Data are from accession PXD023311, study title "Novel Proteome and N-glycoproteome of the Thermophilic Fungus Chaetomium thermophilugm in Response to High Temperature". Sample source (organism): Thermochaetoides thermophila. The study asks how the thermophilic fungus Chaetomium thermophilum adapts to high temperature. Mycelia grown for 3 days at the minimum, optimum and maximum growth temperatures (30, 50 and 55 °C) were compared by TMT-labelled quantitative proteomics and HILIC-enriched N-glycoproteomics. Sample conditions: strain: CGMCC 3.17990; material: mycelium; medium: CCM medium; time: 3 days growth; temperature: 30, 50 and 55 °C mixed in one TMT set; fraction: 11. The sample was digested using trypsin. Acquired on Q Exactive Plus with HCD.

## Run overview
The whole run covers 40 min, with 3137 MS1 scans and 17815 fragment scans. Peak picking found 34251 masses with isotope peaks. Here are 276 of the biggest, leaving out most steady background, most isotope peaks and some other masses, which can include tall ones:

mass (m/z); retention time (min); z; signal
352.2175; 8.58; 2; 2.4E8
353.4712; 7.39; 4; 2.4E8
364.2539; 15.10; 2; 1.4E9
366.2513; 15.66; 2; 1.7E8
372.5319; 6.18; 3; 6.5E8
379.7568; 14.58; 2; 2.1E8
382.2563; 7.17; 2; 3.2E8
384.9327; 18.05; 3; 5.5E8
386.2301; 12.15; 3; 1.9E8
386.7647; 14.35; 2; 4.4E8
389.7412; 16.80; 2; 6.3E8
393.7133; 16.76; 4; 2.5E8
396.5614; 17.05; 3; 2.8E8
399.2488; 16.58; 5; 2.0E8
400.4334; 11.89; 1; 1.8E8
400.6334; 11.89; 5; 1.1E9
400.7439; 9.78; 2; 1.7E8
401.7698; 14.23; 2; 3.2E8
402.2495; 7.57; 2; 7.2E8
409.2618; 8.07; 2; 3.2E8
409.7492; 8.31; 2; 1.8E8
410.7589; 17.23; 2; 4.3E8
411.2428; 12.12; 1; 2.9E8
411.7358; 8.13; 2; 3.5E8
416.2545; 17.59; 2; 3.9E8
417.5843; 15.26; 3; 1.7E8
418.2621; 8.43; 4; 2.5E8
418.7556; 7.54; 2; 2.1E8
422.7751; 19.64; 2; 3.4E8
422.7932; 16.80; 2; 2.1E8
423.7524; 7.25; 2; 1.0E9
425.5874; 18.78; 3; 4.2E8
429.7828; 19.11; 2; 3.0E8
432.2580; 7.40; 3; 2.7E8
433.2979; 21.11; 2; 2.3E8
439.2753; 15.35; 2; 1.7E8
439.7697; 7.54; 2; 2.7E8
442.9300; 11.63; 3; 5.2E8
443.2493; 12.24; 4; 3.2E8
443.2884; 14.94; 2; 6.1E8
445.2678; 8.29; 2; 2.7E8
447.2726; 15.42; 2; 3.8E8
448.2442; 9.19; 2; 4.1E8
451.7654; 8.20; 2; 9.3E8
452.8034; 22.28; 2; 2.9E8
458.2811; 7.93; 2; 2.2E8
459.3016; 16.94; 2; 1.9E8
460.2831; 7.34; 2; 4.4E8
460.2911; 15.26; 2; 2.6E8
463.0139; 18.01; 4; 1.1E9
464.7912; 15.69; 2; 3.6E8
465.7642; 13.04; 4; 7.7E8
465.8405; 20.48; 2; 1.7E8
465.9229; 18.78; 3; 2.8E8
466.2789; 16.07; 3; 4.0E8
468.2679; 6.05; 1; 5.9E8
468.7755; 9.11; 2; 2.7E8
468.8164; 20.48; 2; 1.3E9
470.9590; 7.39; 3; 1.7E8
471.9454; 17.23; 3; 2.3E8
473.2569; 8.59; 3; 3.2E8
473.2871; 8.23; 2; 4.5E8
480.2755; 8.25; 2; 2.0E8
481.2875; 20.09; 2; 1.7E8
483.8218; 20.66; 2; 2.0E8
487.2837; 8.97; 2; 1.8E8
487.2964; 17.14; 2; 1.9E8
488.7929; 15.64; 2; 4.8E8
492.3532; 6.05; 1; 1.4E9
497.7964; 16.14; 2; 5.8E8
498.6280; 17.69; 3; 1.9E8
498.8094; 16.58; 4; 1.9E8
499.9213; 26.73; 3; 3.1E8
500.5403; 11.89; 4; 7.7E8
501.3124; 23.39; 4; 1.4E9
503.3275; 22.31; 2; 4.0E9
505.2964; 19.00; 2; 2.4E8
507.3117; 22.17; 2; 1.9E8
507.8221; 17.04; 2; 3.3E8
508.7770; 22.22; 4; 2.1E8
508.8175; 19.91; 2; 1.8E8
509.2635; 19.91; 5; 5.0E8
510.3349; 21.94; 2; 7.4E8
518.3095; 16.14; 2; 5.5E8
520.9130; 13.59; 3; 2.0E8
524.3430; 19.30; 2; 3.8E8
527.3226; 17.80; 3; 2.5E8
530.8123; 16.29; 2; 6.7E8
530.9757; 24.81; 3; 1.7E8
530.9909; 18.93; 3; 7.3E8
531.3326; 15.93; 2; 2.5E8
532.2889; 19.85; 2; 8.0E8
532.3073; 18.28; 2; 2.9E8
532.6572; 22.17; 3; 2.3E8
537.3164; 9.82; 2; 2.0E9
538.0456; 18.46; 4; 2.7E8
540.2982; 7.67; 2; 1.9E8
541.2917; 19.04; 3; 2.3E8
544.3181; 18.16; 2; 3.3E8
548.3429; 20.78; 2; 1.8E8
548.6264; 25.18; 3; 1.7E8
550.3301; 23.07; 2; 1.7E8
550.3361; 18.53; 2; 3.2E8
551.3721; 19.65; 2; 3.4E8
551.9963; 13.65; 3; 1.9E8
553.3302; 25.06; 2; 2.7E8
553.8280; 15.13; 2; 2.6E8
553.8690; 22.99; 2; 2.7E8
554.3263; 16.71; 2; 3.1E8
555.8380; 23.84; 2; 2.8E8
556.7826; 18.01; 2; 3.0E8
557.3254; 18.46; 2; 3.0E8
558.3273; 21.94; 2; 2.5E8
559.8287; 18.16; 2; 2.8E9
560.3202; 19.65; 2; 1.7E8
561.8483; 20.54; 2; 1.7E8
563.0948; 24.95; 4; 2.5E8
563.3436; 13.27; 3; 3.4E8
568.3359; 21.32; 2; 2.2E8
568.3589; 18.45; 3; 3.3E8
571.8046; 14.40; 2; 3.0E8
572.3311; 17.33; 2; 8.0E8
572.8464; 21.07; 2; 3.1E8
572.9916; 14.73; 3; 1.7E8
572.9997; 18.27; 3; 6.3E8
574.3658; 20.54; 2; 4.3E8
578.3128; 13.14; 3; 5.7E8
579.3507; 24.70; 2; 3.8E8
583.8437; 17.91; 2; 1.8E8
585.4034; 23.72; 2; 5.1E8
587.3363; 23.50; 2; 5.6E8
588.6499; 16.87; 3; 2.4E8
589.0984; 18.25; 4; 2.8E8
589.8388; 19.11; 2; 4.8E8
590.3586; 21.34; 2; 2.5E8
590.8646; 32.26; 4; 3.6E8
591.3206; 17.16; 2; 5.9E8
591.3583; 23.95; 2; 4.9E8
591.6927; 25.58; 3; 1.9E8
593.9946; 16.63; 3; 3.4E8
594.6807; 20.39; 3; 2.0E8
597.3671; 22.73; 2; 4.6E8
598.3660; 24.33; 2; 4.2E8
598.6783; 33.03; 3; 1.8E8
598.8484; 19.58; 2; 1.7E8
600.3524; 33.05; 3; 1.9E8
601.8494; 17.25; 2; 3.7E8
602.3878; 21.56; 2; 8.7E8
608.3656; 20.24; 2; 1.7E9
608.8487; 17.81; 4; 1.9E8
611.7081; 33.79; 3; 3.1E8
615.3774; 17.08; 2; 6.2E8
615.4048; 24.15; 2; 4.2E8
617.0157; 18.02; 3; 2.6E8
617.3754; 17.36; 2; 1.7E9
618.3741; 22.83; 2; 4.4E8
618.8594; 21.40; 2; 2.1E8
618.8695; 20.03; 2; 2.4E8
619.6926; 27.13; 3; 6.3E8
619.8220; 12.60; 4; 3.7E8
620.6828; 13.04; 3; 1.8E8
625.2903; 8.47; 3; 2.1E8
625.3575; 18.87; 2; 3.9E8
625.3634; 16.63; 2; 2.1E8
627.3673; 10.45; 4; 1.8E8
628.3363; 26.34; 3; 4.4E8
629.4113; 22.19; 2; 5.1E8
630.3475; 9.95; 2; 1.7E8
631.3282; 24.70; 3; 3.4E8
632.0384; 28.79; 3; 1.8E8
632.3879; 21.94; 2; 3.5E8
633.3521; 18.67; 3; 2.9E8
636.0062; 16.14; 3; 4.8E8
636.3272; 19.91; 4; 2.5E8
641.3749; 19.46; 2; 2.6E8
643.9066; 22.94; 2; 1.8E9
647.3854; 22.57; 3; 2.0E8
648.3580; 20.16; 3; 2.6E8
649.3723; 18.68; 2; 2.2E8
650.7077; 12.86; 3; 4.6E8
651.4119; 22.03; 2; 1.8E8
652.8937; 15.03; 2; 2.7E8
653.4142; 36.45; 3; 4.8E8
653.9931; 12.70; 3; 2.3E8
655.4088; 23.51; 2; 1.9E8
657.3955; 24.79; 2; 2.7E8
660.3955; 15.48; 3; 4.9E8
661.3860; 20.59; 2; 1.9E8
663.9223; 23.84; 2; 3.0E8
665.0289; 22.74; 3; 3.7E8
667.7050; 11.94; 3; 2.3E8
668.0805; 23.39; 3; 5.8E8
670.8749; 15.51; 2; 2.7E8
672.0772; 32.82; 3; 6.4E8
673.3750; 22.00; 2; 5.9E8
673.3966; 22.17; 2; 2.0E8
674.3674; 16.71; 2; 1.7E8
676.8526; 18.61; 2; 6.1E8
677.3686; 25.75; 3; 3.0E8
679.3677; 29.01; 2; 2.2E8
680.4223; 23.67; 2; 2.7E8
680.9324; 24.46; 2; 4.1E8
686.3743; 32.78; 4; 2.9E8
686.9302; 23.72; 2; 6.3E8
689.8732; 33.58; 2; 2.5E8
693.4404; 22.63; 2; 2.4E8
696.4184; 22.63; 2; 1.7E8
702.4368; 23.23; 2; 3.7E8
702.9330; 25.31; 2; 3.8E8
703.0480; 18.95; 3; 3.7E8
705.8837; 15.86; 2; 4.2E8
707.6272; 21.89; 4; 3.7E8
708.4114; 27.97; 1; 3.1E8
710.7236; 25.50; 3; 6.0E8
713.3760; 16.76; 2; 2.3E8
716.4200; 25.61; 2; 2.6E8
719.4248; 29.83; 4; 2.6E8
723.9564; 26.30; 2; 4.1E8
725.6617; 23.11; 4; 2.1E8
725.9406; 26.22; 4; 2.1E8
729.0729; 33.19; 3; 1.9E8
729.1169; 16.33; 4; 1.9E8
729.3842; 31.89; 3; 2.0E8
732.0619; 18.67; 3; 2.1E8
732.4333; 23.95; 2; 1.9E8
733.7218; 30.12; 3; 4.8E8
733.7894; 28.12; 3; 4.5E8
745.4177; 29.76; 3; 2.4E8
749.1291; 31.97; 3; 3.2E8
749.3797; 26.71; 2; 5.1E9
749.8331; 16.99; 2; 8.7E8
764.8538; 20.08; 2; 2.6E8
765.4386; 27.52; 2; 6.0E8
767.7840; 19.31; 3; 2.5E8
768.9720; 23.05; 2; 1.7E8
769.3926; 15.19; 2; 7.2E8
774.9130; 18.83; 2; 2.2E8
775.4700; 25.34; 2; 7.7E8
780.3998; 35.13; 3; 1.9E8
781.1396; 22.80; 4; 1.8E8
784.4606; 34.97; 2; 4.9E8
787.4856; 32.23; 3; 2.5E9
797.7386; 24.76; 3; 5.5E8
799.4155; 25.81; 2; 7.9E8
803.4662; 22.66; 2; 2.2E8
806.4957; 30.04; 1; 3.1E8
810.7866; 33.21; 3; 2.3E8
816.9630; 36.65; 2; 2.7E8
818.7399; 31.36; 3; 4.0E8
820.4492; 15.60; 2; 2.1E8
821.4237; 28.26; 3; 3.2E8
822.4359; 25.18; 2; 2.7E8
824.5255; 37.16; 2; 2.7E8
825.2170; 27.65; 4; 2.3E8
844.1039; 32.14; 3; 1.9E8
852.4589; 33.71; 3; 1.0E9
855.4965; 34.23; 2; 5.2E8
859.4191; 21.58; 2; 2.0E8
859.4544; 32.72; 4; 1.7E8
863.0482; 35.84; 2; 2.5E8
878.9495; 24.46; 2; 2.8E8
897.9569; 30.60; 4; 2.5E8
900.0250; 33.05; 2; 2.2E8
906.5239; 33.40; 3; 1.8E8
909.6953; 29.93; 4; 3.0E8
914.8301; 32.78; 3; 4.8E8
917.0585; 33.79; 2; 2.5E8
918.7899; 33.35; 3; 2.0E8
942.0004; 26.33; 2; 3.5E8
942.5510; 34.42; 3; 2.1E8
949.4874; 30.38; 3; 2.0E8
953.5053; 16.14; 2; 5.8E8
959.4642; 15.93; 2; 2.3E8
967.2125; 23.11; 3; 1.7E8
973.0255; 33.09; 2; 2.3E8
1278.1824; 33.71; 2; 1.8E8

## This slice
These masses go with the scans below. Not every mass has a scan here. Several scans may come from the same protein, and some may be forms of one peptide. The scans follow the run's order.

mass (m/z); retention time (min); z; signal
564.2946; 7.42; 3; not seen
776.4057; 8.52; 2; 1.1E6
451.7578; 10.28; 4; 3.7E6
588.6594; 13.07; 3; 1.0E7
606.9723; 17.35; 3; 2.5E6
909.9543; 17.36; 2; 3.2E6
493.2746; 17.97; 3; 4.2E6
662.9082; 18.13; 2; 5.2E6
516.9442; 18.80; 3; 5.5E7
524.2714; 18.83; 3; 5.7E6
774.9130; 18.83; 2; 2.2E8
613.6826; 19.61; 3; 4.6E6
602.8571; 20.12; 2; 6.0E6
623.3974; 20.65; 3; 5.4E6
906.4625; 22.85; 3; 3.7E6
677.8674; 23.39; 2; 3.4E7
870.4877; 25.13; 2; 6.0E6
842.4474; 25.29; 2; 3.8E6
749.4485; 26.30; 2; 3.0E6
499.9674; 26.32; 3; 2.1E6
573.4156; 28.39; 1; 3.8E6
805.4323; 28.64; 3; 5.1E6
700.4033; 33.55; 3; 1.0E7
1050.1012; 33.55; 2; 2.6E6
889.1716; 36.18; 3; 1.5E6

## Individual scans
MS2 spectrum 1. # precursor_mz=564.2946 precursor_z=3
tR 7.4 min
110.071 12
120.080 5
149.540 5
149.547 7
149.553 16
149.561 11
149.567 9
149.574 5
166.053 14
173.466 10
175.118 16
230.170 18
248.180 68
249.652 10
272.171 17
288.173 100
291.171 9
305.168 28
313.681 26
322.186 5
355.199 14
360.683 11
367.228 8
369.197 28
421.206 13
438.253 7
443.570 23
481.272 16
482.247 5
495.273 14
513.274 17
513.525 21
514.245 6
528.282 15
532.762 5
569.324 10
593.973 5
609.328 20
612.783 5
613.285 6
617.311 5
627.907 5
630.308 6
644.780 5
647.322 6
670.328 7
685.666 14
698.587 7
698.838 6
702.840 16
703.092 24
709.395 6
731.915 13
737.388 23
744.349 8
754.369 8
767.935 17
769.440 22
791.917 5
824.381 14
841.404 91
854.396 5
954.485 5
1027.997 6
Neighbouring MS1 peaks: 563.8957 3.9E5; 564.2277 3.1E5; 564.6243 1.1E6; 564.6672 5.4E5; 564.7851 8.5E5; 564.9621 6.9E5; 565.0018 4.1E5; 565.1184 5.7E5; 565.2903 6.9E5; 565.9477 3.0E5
Peptide call: [TMT6plex]-HNQQIPNNH[Carbamidomethyl]FR (likely)
Peak annotations: 110.071: immonium H | 120.080: immonium F | 175.118: y1 | 230.170: tag ion | 305.168: b3^2 | 322.186: y2 | 360.683: b4-NH3^2 | 367.228: b1 | 369.197: b4^2 | 421.206: y6^2 | 481.272: b2 | 609.328: b3 | 613.285: y4-NH3 | 630.308: y4 | 709.395: a4 | 737.388: b4 | 744.349: y5 | 824.381: y6-NH3 | 841.404: y6 | 954.485: y7

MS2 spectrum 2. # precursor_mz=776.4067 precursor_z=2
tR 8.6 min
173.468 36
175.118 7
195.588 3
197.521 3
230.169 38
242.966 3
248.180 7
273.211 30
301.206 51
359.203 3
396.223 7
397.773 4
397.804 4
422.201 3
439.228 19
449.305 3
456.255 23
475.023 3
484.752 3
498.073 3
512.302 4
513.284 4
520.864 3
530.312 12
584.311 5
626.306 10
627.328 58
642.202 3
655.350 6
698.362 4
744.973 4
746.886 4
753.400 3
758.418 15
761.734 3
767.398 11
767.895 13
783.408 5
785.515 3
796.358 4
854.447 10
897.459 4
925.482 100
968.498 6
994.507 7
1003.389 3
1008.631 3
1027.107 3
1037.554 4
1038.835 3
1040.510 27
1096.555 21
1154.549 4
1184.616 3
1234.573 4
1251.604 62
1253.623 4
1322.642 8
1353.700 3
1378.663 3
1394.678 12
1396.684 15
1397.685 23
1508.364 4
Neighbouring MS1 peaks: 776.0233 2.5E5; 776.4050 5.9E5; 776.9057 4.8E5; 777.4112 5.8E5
Peptide call: [TMT6plex]-APNN[Deamidated]AAQAQPPSR (near certain)
Peak annotations: 175.118: y1 | 230.169: tag ion | 273.211: a1 | 301.206: b1 | 359.203: y3 | 439.228: y4-NH3 | 456.255: y4 | 512.302: b3 | 584.311: y5 | 626.306: y12^2 | 627.328: b4 | 655.350: y6 | 698.362: b5 | 767.398: parent-H2O^2 | 767.895: parent-NH3^2 | 783.408: y7 | 854.447: y8 | 897.459: b7 | 925.482: y9 | 968.498: b8 | 1040.510: y10 | 1096.555: b9 | 1154.549: y11 | 1234.573: y12-NH3 | 1251.604: y12

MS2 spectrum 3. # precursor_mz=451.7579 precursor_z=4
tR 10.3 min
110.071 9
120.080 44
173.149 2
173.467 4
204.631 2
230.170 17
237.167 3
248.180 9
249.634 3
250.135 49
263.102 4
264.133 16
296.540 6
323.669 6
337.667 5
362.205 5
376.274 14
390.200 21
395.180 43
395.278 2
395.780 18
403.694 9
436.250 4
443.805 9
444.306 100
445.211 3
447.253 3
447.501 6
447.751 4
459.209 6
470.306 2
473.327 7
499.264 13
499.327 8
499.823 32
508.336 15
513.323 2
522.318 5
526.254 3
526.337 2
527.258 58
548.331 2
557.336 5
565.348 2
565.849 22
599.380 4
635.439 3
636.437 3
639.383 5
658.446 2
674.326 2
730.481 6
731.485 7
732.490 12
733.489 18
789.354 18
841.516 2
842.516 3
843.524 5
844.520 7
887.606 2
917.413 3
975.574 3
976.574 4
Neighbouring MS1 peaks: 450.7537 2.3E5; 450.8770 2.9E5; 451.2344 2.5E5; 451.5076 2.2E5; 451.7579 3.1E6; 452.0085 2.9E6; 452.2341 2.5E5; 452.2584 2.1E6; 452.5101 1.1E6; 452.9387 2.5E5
Peptide call: [TMT6plex]-C[Carbamidomethyl]HFDQPGK[TMT6plex]K[TMT6plex] (near certain)
Peak annotations: 110.071: immonium H | 120.080: immonium F | 230.170: tag ion | 263.102: int(FD) | 264.133: b2^2 | 296.540: y4^3 | 337.667: b3^2 | 362.205: a1 | 376.274: y1 | 390.200: b1 | 395.180: b4^2 | 395.780: y3^2 | 444.306: y4^2 | 447.253: parent-H2O^4 | 447.501: parent-NH3^4 | 447.751: parent-NH3^4 iso1 | 459.209: b5^2 | 499.264: a2 | 499.823: y5-NH3^2 | 508.336: y5^2 | 527.258: b2 | 557.336: y6-NH3^2 | 565.849: y6^2 | 639.383: y7^2 | 674.326: b3 | 789.354: b4 | 887.606: y4 | 917.413: b5

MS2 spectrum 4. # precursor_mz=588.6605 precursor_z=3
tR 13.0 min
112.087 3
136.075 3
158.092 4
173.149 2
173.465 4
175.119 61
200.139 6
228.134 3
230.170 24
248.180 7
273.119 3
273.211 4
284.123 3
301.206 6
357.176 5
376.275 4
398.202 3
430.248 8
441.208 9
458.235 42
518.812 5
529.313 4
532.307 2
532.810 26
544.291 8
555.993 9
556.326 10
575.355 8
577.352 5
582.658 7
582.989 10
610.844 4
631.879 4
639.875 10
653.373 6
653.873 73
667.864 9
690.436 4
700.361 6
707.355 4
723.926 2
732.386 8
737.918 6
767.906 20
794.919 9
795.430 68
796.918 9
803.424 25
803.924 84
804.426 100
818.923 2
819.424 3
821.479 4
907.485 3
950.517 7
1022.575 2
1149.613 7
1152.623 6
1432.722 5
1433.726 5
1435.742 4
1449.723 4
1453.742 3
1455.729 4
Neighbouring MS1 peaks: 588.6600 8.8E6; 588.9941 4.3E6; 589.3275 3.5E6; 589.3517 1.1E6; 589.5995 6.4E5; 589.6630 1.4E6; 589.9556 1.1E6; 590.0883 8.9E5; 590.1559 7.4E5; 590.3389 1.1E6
Peptide call: [TMT6plex]-AENYK[TMT6plex]IEPADR (near certain)
Peak annotations: 112.087: immonium R-NH3 | 136.075: immonium Y | 158.092: y1-NH3 | 175.119: y1 | 230.170: tag ion | 273.119: y2-NH3 | 273.211: a1 | 284.123: int(PAD) | 301.206: b1 | 430.248: b2 | 441.208: y4-NH3 | 458.235: y4 | 529.313: y7^2 | 532.810: b5^2 | 544.291: b3 | 582.658: parent-H2O^3 | 582.989: parent-NH3^3 | 610.844: y8^2 | 653.873: b7^2 | 667.864: y9^2 | 700.361: y6 | 707.355: b4 | 732.386: y10^2 | 737.918: b9^2 | 795.430: b10^2

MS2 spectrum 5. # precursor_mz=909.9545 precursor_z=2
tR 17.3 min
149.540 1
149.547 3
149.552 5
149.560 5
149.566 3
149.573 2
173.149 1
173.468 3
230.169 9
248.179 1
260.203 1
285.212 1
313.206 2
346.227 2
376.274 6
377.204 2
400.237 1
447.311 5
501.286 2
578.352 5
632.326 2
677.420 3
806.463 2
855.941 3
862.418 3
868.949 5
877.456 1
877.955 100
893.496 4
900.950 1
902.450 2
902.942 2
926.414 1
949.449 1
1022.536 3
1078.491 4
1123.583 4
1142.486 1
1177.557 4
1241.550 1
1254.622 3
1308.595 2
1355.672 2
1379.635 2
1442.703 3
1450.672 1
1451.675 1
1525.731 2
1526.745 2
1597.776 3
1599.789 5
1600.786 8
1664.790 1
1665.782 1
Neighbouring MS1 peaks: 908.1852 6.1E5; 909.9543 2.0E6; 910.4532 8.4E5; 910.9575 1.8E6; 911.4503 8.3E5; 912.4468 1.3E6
Peptide call: [TMT6plex]-M[Oxidation]STMTESEVMAK[TMT6plex] (near certain)
Peak annotations: 230.169: tag ion | 376.274: y1 | 377.204: b1 | 400.237: b2-CH4SO | 447.311: y2 | 501.286: b3-CH4SO | 578.352: y3 | 632.326: b4-CH4SO | 677.420: y4 | 806.463: y5 | 862.418: b6-CH4SO | 877.955: parent-CH4SO^2 | 893.496: y6 | 900.950: parent-H2O^2 | 926.414: b6 | 949.449: b7-CH4SO | 1022.536: y7 | 1078.491: b8-CH4SO | 1123.583: y8 | 1142.486: b8 | 1177.557: b9-CH4SO | 1241.550: b9 | 1254.622: y9 | 1308.595: b10-CH4SO | 1355.672: y10 | 1379.635: b11-CH4SO | 1442.703: y11

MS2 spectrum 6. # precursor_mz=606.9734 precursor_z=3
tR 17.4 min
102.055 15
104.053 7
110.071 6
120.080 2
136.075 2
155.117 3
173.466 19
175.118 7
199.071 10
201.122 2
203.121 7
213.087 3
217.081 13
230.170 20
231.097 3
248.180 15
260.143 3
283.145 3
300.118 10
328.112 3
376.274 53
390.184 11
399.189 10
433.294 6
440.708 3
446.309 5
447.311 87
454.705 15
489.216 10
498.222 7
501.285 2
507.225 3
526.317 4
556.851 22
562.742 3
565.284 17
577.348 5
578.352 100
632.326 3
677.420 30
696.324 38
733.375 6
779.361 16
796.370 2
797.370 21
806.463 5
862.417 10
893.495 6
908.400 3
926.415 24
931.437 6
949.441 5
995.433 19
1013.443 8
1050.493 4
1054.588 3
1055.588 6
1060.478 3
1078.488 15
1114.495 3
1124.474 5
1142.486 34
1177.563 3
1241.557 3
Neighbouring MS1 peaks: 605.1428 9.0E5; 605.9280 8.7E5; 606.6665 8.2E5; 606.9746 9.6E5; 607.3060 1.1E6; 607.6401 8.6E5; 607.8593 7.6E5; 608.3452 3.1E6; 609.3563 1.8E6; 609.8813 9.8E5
Same neutral mass as scan 5, at another charge and at about the same time. Recurring here: that scan's b8, b9, y1, y2, y3, y4, y5 and y6.
Peptide call: [TMT6plex]-M[Oxidation]STMTESEVMAK[TMT6plex] (near certain)
Peak annotations: 102.055: immonium E | 104.053: immonium M | 199.071: int(ES-H2O) | 213.087: int(TE-H2O) | 217.081: int(ES) | 230.170: tag ion | 231.097: int(TE) | 376.274: y1 | 447.311: y2 | 501.285: b3-CH4SO | 565.284: b3 | 578.352: y3 | 632.326: b4-CH4SO | 677.420: y4 | 696.324: b4 | 733.375: b5-CH4SO | 779.361: b5-H2O | 797.370: b5 | 806.463: y5 | 862.417: b6-CH4SO | 893.495: y6 | 908.400: b6-H2O | 926.415: b6 | 949.441: b7-CH4SO | 995.433: b7-H2O | 1013.443: b7 | 1078.488: b8-CH4SO | 1114.495: a8 | 1124.474: b8-H2O | 1142.486: b8 | 1177.563: b9-CH4SO | 1241.557: b9

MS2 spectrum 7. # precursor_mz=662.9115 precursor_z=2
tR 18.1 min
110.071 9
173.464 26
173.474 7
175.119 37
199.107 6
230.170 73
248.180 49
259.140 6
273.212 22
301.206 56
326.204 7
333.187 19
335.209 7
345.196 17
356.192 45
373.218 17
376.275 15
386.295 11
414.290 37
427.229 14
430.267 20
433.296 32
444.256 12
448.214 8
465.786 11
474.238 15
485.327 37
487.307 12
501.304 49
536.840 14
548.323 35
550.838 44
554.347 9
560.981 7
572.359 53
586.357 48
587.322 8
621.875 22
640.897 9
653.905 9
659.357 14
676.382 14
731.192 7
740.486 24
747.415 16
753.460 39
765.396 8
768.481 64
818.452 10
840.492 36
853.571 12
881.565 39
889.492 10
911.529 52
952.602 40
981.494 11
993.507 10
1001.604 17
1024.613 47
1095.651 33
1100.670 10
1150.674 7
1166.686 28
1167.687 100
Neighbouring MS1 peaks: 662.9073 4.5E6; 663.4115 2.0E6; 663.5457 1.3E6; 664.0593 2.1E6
Peptide call: [TMT6plex]-ALASPVIAPTR (near certain)
Peak annotations: 175.119: y1 | 199.107: int(PT) | 230.170: tag ion | 259.140: y2-NH3 | 273.212: a1 | 301.206: b1 | 356.192: y3-NH3 | 373.218: y3 | 386.295: a2 | 414.290: b2 | 427.229: y4-NH3 | 444.256: y4 | 485.327: b3 | 554.347: b4-H2O | 572.359: b4 | 653.905: parent-H2O^2 | 740.486: a6 | 753.460: y7 | 768.481: b6 | 840.492: y8 | 853.571: a7 | 881.565: b7 | 911.529: y9 | 952.602: b8 | 1024.613: y10

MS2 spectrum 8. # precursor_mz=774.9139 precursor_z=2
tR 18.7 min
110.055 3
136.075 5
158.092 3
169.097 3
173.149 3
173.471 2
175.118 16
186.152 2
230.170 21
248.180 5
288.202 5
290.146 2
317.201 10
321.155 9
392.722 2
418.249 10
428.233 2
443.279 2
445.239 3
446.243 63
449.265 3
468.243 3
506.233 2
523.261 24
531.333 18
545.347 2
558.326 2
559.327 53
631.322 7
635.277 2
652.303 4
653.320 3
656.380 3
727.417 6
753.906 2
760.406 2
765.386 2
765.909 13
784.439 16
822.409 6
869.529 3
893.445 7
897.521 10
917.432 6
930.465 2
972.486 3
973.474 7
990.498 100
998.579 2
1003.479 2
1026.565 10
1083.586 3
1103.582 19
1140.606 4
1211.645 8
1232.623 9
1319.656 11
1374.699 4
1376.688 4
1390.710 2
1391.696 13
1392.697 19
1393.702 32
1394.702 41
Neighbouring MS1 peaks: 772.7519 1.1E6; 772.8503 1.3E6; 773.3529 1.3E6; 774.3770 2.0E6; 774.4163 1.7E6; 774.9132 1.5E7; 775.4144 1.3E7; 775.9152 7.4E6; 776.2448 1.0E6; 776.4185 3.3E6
Peptide call: [TMT6plex]-SEIPAGIEGGAYR (near certain)
Peak annotations: 136.075: immonium Y | 158.092: y1-NH3 | 169.097: int(PA) | 175.118: y1 | 230.170: tag ion | 317.201: b1 | 321.155: y2-NH3 | 418.249: a2 | 428.233: b2-H2O | 446.243: b2 | 468.243: int(PAGIE) | 506.233: y5-NH3 | 523.261: y5 | 531.333: a3 | 559.327: b3 | 635.277: y6-NH3 | 652.303: y6 | 656.380: b4 | 727.417: b5 | 765.386: y7 | 765.909: parent-H2O^2 | 784.439: b6 | 822.409: y8 | 869.529: a7 | 893.445: y9 | 897.521: b7 | 972.486: y10-H2O | 973.474: y10-NH3 | 990.498: y10 | 1026.565: b8 | 1083.586: b9 | 1103.582: y11 | 1140.606: b10 | 1211.645: b11 | 1232.623: y12 | 1374.699: b12

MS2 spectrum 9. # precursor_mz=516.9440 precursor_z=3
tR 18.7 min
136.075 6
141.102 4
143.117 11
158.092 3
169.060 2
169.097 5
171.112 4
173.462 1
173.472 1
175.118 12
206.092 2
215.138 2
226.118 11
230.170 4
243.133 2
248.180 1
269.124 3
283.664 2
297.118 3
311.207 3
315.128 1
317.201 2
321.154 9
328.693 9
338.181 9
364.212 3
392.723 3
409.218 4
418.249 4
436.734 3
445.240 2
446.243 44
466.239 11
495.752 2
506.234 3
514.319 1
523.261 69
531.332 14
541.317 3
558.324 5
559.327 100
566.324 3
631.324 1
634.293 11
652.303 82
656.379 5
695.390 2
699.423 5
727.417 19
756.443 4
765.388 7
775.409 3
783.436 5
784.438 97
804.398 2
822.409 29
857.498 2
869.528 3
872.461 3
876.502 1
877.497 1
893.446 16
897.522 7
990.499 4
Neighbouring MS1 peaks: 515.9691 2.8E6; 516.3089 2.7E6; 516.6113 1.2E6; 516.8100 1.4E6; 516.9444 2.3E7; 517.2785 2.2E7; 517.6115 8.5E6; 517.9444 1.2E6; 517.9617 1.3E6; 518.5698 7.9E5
The same neutral mass as scan 8, at another charge and at about the same time. Recurring here: that scan's b7, y1, y5, y6, y7, y8, y9 and y10.
Peptide call: [TMT6plex]-SEIPAGIEGGAYR (near certain)
Peak annotations: 136.075: immonium Y | 141.102: int(PA-CO) | 143.117: int(GI-CO) | 158.092: y1-NH3 | 169.097: int(PA) | 171.112: int(GI) | 175.118: y1 | 215.138: int(EI-CO) | 226.118: int(PAG) | 230.170: tag ion | 243.133: int(EI) | 315.128: int(EGGA) | 317.201: b1 | 321.154: y2-NH3 | 338.181: y2 | 409.218: y3 | 418.249: a2 | 446.243: b2 | 466.239: y4 | 495.752: y10^2 | 506.234: y5-NH3 | 523.261: y5 | 531.332: a3 | 541.317: b3-H2O | 559.327: b3 | 634.293: y6-H2O | 652.303: y6 | 656.379: b4 | 699.423: a5 | 727.417: b5 | 756.443: a6 | 765.388: y7 | 784.438: b6 | 804.398: y8-H2O | 822.409: y8 | 869.528: a7 | 893.446: y9 | 897.522: b7 | 990.499: y10

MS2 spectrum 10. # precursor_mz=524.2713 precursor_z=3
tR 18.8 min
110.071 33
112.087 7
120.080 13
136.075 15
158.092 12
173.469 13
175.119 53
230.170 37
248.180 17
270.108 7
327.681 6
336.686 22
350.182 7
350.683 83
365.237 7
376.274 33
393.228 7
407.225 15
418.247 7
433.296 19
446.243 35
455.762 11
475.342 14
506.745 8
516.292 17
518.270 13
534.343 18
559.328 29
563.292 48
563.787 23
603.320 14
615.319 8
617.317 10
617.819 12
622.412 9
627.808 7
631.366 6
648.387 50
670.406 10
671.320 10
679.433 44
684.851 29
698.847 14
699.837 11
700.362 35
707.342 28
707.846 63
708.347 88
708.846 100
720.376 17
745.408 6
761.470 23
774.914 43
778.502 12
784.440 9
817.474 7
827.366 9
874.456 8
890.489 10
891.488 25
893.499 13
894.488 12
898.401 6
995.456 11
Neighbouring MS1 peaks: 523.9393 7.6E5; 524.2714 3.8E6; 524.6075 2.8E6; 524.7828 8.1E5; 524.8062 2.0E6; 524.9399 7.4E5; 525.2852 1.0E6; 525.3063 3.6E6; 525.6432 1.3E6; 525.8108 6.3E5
Peptide call: [TMT6plex]-SEIPAGIEGGAYR with a sodium ion in place of a proton (+21.982 Da) (unlocalised) (toss-up)
Peak annotations: 112.087: immonium R-NH3 | 136.075: immonium Y | 158.092: y1-NH3 | 175.119: y1 | 230.170: tag ion | 418.247: a2 | 446.243: b2 | 506.745: y10^2 | 518.270: parent-H2O^3 | 559.328: b3 | 563.292: y11^2 | 627.808: y12^2 | 784.440: b6 | 827.366: y8-NH3 | 898.401: y9-NH3 | 995.456: y10-NH3

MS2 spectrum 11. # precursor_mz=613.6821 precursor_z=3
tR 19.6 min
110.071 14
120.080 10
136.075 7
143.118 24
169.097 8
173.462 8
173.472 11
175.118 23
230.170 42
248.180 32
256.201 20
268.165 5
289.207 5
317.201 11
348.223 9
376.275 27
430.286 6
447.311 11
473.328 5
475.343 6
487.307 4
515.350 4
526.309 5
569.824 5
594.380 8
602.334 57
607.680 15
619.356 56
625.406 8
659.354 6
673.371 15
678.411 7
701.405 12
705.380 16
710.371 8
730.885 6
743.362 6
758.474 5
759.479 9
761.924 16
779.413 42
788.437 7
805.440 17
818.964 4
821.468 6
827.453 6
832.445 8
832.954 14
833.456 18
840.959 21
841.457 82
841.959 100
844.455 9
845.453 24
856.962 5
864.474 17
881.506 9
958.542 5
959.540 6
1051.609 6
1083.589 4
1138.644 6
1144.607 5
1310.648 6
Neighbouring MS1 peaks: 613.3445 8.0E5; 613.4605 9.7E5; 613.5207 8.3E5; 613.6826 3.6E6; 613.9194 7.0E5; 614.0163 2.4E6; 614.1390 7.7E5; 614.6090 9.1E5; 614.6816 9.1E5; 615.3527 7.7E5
Peptide call: [TMT6plex]-SIGDVSGLGEYK[TMT6plex]R (near certain)
Peak annotations: 136.075: immonium Y | 175.118: y1 | 230.170: tag ion | 289.207: a1 | 317.201: b1 | 348.223: y3^2 | 430.286: b2 | 487.307: b3 | 515.350: y2-NH3 | 526.309: y7^2 | 569.824: y8^2 | 602.334: b4 | 607.680: parent-H2O^3 | 619.356: y9^2 | 678.411: y3-NH3 | 701.405: b5 | 705.380: y11^2 | 761.924: y12^2 | 788.437: b6 | 827.453: b7-H2O | 832.954: b12^2 | 833.456: b12^2 iso1 | 845.453: b7 | 864.474: y5-NH3 | 881.506: y5 | 958.542: b8 | 959.540: b8 iso1 | 1051.609: y7 | 1138.644: y8 | 1144.607: b10

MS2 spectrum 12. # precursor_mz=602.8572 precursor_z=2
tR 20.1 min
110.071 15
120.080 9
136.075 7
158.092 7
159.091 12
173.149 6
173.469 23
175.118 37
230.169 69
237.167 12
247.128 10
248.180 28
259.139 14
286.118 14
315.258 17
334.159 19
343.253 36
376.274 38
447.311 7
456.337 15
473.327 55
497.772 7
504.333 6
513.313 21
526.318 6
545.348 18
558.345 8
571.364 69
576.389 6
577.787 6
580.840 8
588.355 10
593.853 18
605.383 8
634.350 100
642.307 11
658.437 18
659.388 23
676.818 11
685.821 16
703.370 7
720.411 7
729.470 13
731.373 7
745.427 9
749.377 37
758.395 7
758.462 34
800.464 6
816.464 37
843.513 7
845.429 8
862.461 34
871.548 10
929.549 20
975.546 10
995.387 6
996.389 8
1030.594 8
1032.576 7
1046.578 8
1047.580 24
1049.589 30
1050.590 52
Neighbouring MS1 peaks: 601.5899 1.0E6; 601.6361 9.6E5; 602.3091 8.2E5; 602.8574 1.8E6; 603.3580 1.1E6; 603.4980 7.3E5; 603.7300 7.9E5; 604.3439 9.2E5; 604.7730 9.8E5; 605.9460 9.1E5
Peptide call: [TMT6plex]-LLN[Deamidated]SSAITR (near certain)
Peak annotations: 158.092: y1-NH3 | 175.118: y1 | 230.169: tag ion | 259.139: y2-NH3 | 315.258: a1 | 343.253: b1 | 456.337: b2 | 571.364: b3 | 593.853: parent-H2O^2 | 634.350: y6 | 731.373: y7-H2O | 745.427: b5 | 749.377: y7 | 816.464: b6 | 845.429: y8-NH3 | 862.461: y8 | 929.549: b7 | 1030.594: b8

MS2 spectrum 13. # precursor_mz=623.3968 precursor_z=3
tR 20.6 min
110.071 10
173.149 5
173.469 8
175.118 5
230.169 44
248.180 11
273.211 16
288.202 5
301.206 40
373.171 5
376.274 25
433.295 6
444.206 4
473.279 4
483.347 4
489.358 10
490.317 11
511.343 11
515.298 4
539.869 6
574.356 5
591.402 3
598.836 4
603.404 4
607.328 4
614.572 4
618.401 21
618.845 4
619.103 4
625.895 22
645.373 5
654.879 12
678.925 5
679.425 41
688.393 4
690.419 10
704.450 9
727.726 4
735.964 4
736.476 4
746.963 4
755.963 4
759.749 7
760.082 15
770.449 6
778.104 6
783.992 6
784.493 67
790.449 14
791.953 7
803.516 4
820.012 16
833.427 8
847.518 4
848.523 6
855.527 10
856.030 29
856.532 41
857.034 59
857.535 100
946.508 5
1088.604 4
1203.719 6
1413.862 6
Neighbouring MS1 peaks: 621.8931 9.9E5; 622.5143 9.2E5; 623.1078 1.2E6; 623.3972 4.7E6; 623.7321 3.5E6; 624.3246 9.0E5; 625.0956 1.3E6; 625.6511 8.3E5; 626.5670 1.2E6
Peptide call: [TMT6plex]-APLPLK[TMT6plex]GDEIK[TMT6plex] (near certain)
Peak annotations: 230.169: tag ion | 273.211: a1 | 301.206: b1 | 376.274: y1 | 483.347: a3 | 489.358: y2 | 511.343: b3 | 539.869: b6^2 | 574.356: y6^2 | 618.401: y3 | 625.895: b8^2 | 679.425: y8^2 | 690.419: b9^2 | 735.964: y9^2 | 746.963: b10^2 | 784.493: y10^2 | 790.449: y5

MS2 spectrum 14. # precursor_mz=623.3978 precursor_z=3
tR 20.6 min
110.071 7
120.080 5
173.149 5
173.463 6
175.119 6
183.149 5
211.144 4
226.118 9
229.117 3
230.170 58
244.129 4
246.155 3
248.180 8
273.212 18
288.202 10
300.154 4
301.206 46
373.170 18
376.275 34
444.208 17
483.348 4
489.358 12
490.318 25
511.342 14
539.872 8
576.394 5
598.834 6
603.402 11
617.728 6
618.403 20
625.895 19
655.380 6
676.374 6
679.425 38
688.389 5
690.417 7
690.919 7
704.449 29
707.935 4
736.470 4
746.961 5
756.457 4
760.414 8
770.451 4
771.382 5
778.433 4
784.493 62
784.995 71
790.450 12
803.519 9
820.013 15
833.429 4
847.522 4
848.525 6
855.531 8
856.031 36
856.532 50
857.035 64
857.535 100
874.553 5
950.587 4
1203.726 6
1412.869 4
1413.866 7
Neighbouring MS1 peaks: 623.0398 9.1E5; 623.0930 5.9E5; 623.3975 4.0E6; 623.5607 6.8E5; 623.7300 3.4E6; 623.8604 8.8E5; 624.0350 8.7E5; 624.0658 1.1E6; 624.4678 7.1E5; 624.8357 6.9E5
Same precursor as scan 13 and at about the same time. The peaks in common include scan 13's b9^2, b10^2, y1, y2, y3, y5, y8^2 and y10^2.
Peptide call: [TMT6plex]-APLPLK[TMT6plex]GDEIK[TMT6plex] (near certain)
Peak annotations: 230.170: tag ion | 273.212: a1 | 301.206: b1 | 376.275: y1 | 483.348: a3 | 489.358: y2 | 511.342: b3 | 539.872: b6^2 | 617.728: parent-NH3^3 | 618.403: y3 | 625.895: b8^2 | 679.425: y8^2 | 690.417: b9^2 | 690.919: b9^2 iso1 | 746.961: b10^2 | 784.493: y10^2 | 784.995: y10^2 iso1 | 790.450: y5

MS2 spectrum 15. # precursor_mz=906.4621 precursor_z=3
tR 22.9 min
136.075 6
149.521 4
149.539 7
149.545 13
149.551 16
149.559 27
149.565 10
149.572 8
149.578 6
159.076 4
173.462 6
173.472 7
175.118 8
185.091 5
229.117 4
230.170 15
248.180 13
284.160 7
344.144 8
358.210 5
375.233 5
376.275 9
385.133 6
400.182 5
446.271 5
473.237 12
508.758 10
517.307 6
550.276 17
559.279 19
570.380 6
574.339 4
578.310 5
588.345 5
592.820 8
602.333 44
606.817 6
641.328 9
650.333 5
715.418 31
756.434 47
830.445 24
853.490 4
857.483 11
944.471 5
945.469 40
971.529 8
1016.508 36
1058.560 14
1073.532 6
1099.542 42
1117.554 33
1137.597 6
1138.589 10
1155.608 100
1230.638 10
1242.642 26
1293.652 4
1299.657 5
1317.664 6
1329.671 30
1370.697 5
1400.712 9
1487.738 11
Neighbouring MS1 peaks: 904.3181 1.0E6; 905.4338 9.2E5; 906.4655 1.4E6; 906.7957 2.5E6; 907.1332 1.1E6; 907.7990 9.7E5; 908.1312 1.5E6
Peptide call: [TMT6plex]-ESGVLDDATLSASSPSNTPAAAASLR (near certain)
Peak annotations: 159.076: int(SA) | 175.118: y1 | 185.091: int(SP) | 229.117: int(LD) | 230.170: tag ion | 344.144: int(LDD) | 358.210: y3-NH3 | 375.233: y3 | 400.182: int(PSNT) | 446.271: y4 | 517.307: y5 | 574.339: a4 | 578.310: y12^2 | 588.345: y6 | 602.333: b4 | 715.418: b5 | 756.434: y8 | 830.445: b6 | 857.483: y9 | 944.471: y20^2 | 945.469: b7 | 971.529: y10 | 1016.508: b8 | 1058.560: y11 | 1099.542: b9-H2O | 1117.554: b9 | 1137.597: y12-H2O | 1138.589: y12-NH3 | 1155.608: y12 | 1230.638: b10 | 1242.642: y13 | 1299.657: b11-H2O | 1317.664: b11 | 1329.671: y14 | 1370.697: b12-H2O | 1400.712: y15 | 1487.738: y16

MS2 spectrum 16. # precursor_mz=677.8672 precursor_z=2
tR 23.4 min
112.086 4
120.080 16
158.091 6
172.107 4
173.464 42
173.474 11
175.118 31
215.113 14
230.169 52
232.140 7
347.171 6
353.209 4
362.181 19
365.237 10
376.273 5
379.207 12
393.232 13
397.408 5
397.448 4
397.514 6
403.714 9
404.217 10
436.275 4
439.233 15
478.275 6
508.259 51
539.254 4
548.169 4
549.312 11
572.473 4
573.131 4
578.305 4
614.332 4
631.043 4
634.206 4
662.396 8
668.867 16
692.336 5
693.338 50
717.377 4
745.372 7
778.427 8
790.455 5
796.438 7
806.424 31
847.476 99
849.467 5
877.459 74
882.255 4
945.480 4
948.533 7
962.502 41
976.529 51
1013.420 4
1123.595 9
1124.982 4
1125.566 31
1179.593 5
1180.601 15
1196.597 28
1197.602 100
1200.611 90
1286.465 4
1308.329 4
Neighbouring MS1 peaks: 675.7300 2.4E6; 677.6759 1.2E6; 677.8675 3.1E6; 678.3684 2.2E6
Peptide call: [TMT6plex]-YDGQIAVFGR (near certain)
Peak annotations: 112.086: immonium R-NH3 | 120.080: immonium F | 158.091: y1-NH3 | 175.118: y1 | 215.113: y2-NH3 | 230.169: tag ion | 232.140: y2 | 362.181: y3-NH3 | 365.237: a1 | 379.207: y3 | 393.232: b1 | 478.275: y4 | 508.259: b2 | 549.312: y5 | 662.396: y6 | 668.867: parent-H2O^2 | 693.338: b4 | 778.427: a5 | 790.455: y7 | 806.424: b5 | 847.476: y8 | 849.467: a6 | 877.459: b6 | 945.480: y9-NH3 | 948.533: a7 | 962.502: y9 | 976.529: b7 | 1123.595: b8

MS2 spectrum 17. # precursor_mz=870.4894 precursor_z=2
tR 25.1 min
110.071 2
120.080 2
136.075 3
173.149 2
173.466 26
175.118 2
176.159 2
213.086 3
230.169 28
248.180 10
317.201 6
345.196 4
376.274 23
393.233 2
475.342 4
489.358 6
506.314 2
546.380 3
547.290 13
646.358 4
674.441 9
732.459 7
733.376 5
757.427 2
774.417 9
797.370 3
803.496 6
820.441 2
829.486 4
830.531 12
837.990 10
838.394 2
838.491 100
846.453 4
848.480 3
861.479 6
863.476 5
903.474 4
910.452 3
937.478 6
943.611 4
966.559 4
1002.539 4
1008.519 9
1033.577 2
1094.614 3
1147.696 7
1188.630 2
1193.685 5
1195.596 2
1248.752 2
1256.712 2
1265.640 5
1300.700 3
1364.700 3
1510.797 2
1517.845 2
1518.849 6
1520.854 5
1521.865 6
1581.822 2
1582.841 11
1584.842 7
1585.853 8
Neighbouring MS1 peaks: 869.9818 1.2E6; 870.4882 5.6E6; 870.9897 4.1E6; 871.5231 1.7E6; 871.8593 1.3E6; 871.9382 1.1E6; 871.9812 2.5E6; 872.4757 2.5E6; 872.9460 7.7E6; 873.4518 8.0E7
Peptide call: [TMT6plex]-TTDVQYAWAVK[TMT6plex] (near certain)
Peak annotations: 136.075: immonium Y | 230.169: tag ion | 376.274: y1 | 475.342: y2 | 546.380: y3 | 547.290: b3 | 646.358: b4 | 732.459: y4 | 774.417: b5 | 803.496: y5 | 861.479: parent-H2O^2 | 937.478: b6 | 966.559: y6 | 1008.519: b7 | 1094.614: y7 | 1193.685: y8 | 1265.640: b9 | 1364.700: b10

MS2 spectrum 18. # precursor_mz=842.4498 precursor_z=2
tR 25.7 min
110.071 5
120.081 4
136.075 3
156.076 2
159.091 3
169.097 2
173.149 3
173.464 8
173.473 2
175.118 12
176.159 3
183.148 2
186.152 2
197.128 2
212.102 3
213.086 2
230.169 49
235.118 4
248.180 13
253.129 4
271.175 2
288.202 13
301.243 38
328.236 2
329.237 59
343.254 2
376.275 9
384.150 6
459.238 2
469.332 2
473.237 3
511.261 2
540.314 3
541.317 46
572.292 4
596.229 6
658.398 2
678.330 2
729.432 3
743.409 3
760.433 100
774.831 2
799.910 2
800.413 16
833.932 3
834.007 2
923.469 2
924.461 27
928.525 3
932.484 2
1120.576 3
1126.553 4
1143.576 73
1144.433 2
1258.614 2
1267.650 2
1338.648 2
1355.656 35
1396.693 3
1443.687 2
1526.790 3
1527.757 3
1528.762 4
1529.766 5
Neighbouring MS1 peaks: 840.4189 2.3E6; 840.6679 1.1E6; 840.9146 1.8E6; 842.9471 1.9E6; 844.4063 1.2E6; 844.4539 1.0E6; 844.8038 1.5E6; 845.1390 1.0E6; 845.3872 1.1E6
Peptide call: [TMT6plex]-VPDPNGDPVFEIR (near certain)
Peak annotations: 120.081: immonium F | 175.118: y1 | 197.128: int(PV) | 212.102: int(PN) | 213.086: int(PD) | 230.169: tag ion | 271.175: y2-NH3 | 288.202: y2 | 301.243: a1 | 329.237: b1 | 384.150: int(DPNG) | 473.237: int(PVFE) | 541.317: b3 | 572.292: y10^2 | 596.229: int(PDPNGD) | 678.330: y12^2 | 743.409: y6-NH3 | 760.433: y6 | 833.932: parent-NH3^2 | 924.461: b7 | 932.484: y8 | 1120.576: b9 | 1126.553: y10-NH3 | 1143.576: y10 | 1258.614: y11 | 1267.650: b10 | 1355.656: y12 | 1396.693: b11

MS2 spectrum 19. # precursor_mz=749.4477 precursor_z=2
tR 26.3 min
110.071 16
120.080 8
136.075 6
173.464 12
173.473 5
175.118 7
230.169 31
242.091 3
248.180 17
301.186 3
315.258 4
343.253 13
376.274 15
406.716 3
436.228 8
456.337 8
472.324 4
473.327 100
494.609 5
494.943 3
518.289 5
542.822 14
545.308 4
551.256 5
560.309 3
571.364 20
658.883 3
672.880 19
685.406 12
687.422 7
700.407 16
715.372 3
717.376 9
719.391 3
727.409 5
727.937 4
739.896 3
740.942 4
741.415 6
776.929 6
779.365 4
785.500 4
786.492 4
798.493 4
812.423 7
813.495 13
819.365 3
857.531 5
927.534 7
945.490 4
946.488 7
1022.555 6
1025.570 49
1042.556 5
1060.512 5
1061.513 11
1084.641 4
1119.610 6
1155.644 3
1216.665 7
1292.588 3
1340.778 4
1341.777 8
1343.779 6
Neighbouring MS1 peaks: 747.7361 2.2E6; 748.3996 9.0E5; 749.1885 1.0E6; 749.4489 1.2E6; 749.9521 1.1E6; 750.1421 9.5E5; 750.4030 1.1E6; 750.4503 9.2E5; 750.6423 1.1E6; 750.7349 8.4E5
Peptide call: [TMT6plex]-LIN[Deamidated]ELPDPK[TMT6plex] (near certain)
Peak annotations: 230.169: tag ion | 315.258: a1 | 343.253: b1 | 376.274: y1 | 456.337: b2 | 473.327: y2 | 571.364: b3 | 685.406: y4 | 700.407: b4 | 740.942: parent-NH3^2 | 785.500: a5 | 798.493: y5 | 813.495: b5 | 927.534: y6 | 1025.570: b7 | 1042.556: y7 | 1155.644: y8

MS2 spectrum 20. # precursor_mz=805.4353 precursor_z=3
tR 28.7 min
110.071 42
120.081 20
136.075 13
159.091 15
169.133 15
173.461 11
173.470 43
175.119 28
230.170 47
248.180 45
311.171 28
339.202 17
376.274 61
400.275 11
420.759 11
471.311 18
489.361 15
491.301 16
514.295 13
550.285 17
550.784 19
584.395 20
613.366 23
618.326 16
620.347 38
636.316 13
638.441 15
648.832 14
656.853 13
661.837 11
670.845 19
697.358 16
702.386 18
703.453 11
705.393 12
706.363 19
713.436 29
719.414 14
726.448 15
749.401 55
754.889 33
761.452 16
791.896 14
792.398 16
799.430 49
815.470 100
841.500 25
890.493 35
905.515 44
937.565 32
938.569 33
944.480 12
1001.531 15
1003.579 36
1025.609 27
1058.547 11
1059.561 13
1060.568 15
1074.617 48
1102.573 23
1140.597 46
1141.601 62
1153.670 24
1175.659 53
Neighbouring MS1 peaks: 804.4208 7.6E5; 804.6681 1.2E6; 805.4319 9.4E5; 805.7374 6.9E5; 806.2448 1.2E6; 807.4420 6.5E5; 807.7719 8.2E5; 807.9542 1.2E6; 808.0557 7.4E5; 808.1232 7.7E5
Peptide call: [TMT6plex]-AVAIEQC[Carbamidomethyl]THTALETVSLVSR (near certain)
Peak annotations: 110.071: immonium H | 175.119: y1 | 230.170: tag ion | 400.275: b2 | 471.311: b3 | 584.395: b4 | 661.837: b10-H2O^2 | 670.845: b10^2 | 697.358: b11-H2O^2 | 706.363: b11^2 | 713.436: b5 | 761.452: y7 | 799.430: parent-H2O^3 | 841.500: b6 | 890.493: y8 | 1001.531: b7 | 1003.579: y9 | 1074.617: y10 | 1102.573: b8 | 1175.659: y11

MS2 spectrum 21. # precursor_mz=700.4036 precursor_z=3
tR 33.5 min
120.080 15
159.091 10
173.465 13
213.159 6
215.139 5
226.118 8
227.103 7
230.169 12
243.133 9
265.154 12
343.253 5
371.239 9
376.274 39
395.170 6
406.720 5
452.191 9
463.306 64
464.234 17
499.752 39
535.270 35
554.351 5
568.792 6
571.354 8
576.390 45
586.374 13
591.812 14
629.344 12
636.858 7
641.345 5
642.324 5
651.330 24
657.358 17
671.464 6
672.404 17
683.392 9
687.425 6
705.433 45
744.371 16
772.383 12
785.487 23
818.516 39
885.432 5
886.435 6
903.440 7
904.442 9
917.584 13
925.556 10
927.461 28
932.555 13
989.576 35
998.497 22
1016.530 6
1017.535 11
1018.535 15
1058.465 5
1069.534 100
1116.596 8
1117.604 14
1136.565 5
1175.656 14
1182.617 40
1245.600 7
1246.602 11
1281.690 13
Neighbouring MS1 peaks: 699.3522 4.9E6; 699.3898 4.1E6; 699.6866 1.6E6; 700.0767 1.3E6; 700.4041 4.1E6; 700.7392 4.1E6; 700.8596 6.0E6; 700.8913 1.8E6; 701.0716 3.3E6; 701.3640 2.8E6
Peptide call: [TMT6plex]-PLNEEDAALVLELSK[TMT6plex] (near certain)
Peak annotations: 213.159: int(LV) | 215.139: int(LE-CO) | 230.169: tag ion | 243.133: int(LE) | 376.274: y1 | 463.306: y2 | 554.351: b3 | 576.390: y3 | 683.392: b4 | 687.425: y4-H2O | 705.433: y4 | 818.516: y5 | 917.584: y6 | 927.461: b6 | 998.497: b7 | 1069.534: b8 | 1182.617: b9 | 1281.690: b10

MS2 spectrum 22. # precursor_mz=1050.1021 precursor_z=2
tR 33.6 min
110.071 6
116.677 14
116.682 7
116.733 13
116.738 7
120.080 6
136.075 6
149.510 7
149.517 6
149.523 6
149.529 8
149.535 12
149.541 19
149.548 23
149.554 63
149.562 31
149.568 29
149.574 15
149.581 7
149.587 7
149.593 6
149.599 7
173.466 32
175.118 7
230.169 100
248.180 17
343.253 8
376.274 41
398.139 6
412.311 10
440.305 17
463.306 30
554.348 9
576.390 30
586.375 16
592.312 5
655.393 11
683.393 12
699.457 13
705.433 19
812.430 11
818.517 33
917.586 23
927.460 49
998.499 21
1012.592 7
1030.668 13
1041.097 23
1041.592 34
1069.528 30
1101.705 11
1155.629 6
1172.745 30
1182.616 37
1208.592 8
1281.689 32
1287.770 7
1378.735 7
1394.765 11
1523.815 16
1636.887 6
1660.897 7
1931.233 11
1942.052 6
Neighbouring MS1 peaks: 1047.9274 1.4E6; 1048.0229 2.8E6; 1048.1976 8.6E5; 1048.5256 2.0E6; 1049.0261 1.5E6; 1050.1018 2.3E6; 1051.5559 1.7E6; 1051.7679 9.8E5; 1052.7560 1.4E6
The same neutral mass as scan 21, at another charge and at about the same time. Shared peaks include that scan's b9, b10, y1, y2, y3, y4, y5 and y6.
Peptide call: [TMT6plex]-PLNEEDAALVLELSK[TMT6plex] (near certain)
Peak annotations: 230.169: tag ion | 376.274: y1 | 412.311: a2 | 440.305: b2 | 463.306: y2 | 554.348: b3 | 576.390: y3 | 655.393: a4 | 683.393: b4 | 705.433: y4 | 812.430: b5 | 818.517: y5 | 917.586: y6 | 927.460: b6 | 998.499: b7 | 1030.668: y7 | 1041.097: parent-H2O^2 | 1041.592: parent-NH3^2 | 1069.528: b8 | 1101.705: y8 | 1172.745: y9 | 1182.616: b9 | 1281.689: b10 | 1287.770: y10 | 1394.765: b11 | 1523.815: b12 | 1636.887: b13

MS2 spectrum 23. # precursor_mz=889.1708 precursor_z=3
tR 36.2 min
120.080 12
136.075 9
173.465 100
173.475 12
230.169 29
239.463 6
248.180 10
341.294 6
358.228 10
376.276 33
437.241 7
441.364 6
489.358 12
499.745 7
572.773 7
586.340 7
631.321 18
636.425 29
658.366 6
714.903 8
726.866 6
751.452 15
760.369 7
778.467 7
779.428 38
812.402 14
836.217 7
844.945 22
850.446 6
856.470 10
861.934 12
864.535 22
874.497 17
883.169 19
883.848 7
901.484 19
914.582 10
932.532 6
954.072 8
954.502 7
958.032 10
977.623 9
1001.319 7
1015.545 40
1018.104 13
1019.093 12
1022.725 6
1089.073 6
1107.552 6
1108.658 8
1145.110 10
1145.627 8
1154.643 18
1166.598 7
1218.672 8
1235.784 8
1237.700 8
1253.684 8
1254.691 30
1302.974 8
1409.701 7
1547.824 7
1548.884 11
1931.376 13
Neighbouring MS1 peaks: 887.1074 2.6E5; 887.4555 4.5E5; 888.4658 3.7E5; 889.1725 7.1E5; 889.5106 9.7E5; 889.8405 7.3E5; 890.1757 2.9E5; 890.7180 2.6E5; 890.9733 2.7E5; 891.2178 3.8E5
Peptide call: [TMT6plex]-QTGN[Deamidated]EK[TMT6plex]PTLEMLLDFLK[TMT6plex] (near certain)
Peak annotations: 120.080: immonium F | 230.169: tag ion | 358.228: b1 | 376.276: y1 | 489.358: y2 | 631.321: b4 | 636.425: y3 | 658.366: b8^2 | 714.903: b9^2 | 751.452: y4 | 760.369: b5 | 779.428: b10^2 | 844.945: b11^2 | 864.535: y5 | 883.169: parent-H2O^3 | 901.484: b12^2 | 958.032: b13^2 | 977.623: y6 | 1015.545: b14^2 | 1018.104: y13^2 | 1089.073: b15^2 | 1108.658: y7 | 1145.627: b16^2 | 1154.643: y16^2 | 1237.700: y8 | 1548.884: y11

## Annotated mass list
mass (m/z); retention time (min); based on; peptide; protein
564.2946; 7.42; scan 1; [TMT6plex]-HNQQIPNNH[Carbamidomethyl]FR (uncertain); 60S ribosomal protein L13 (G0S992), if the peptide is right
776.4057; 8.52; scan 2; [TMT6plex]-APNN[Deamidated]AAQAQPPSR; non-specific serine/threonine protein kinase (G0S4S4)
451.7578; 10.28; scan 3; [TMT6plex]-C[Carbamidomethyl]HFDQPGK[TMT6plex]K[TMT6plex]; 60S ribosomal protein L13 (G0S992)
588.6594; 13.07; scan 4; [TMT6plex]-AENYK[TMT6plex]IEPADR; peptidylprolyl isomerase (G0S447)
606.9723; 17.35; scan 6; [TMT6plex]-M[Oxidation]STMTESEVMAK[TMT6plex]; non-specific serine/threonine protein kinase (G0S4S4)
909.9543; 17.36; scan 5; [TMT6plex]-M[Oxidation]STMTESEVMAK[TMT6plex]; non-specific serine/threonine protein kinase (G0S4S4)
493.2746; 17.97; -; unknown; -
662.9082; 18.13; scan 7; [TMT6plex]-ALASPVIAPTR; Zn(2)-C6 fungal-type domain-containing protein (G0S229)
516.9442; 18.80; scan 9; [TMT6plex]-SEIPAGIEGGAYR; 60S ribosomal protein L13 (G0S992)
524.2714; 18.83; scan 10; [TMT6plex]-SEIPAGIEGGAYR plus a sodium ion in place of a proton (+21.982 Da), site not determined (only a guess); 60S ribosomal protein L13 (G0S992), if the peptide is right
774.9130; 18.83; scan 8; [TMT6plex]-SEIPAGIEGGAYR; 60S ribosomal protein L13 (G0S992)
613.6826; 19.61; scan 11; [TMT6plex]-SIGDVSGLGEYK[TMT6plex]R; peptidylprolyl isomerase (G0S447)
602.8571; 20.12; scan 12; [TMT6plex]-LLN[Deamidated]SSAITR; non-specific serine/threonine protein kinase (G0S4S4)
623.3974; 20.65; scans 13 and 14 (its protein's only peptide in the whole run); [TMT6plex]-APLPLK[TMT6plex]GDEIK[TMT6plex]; Mannan endo-1,6-alpha-mannosidase (G0S8L9) (rests on one peptide)
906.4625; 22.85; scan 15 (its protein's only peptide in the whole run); [TMT6plex]-ESGVLDDATLSASSPSNTPAAAASLR; Peroxisomal biogenesis factor 3-like protein (G0S4R0) (rests on one peptide)
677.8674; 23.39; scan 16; [TMT6plex]-YDGQIAVFGR; peptidylprolyl isomerase (G0S447)
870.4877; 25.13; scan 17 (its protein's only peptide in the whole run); [TMT6plex]-TTDVQYAWAVK[TMT6plex]; Uncharacterized protein (G0S3U6) (rests on one peptide)
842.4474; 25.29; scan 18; [TMT6plex]-VPDPNGDPVFEIR; non-specific serine/threonine protein kinase (G0S4S4)
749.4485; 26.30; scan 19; [TMT6plex]-LIN[Deamidated]ELPDPK[TMT6plex]; peptidylprolyl isomerase (G0S447)
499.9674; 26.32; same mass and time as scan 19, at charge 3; [TMT6plex]-LIN[Deamidated]ELPDPK[TMT6plex]; peptidylprolyl isomerase (G0S447)
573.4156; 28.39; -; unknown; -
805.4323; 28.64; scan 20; [TMT6plex]-AVAIEQC[Carbamidomethyl]THTALETVSLVSR; Zn(2)-C6 fungal-type domain-containing protein (G0S229)
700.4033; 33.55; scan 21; [TMT6plex]-PLNEEDAALVLELSK[TMT6plex]; peptidylprolyl isomerase (G0S447)
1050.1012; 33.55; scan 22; [TMT6plex]-PLNEEDAALVLELSK[TMT6plex]; peptidylprolyl isomerase (G0S447)
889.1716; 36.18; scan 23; [TMT6plex]-QTGN[Deamidated]EK[TMT6plex]PTLEMLLDFLK[TMT6plex]; peptidylprolyl isomerase (G0S447)

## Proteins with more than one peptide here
- Scans 2, 5, 6, 12 and 18: 4 peptides of non-specific serine/threonine protein kinase (CTHT_0023350, G0S4S4, Chaetomium thermophilum). These scans cover residues 131-143, 221-229, 475-487 and 528-539 of its 842 residues.
- Scans 3, 8 and 9: 2 peptides of 60S ribosomal protein L13 (CTHT_0045000, G0S992, Chaetomium thermophilum). These scans cover residues 24-32 and 171-183 of its 213 residues. Scans 1 and 10 may belong here too.
- Scans 4, 11, 16, 19, 21, 22 and 23: 6 peptides of peptidylprolyl isomerase (CTHT_0030680, G0S447, Chaetomium thermophilum). These scans cover residues 400-412, 473-487, 571-580, 801-817, 954-962 and 995-1005 of its 1181 residues.
- Scans 7 and 20: 2 peptides of Zn(2)-C6 fungal-type domain-containing protein (CTHT_0015780, G0S229, Chaetomium thermophilum). These scans cover residues 494-504 and 564-583 of its 925 residues.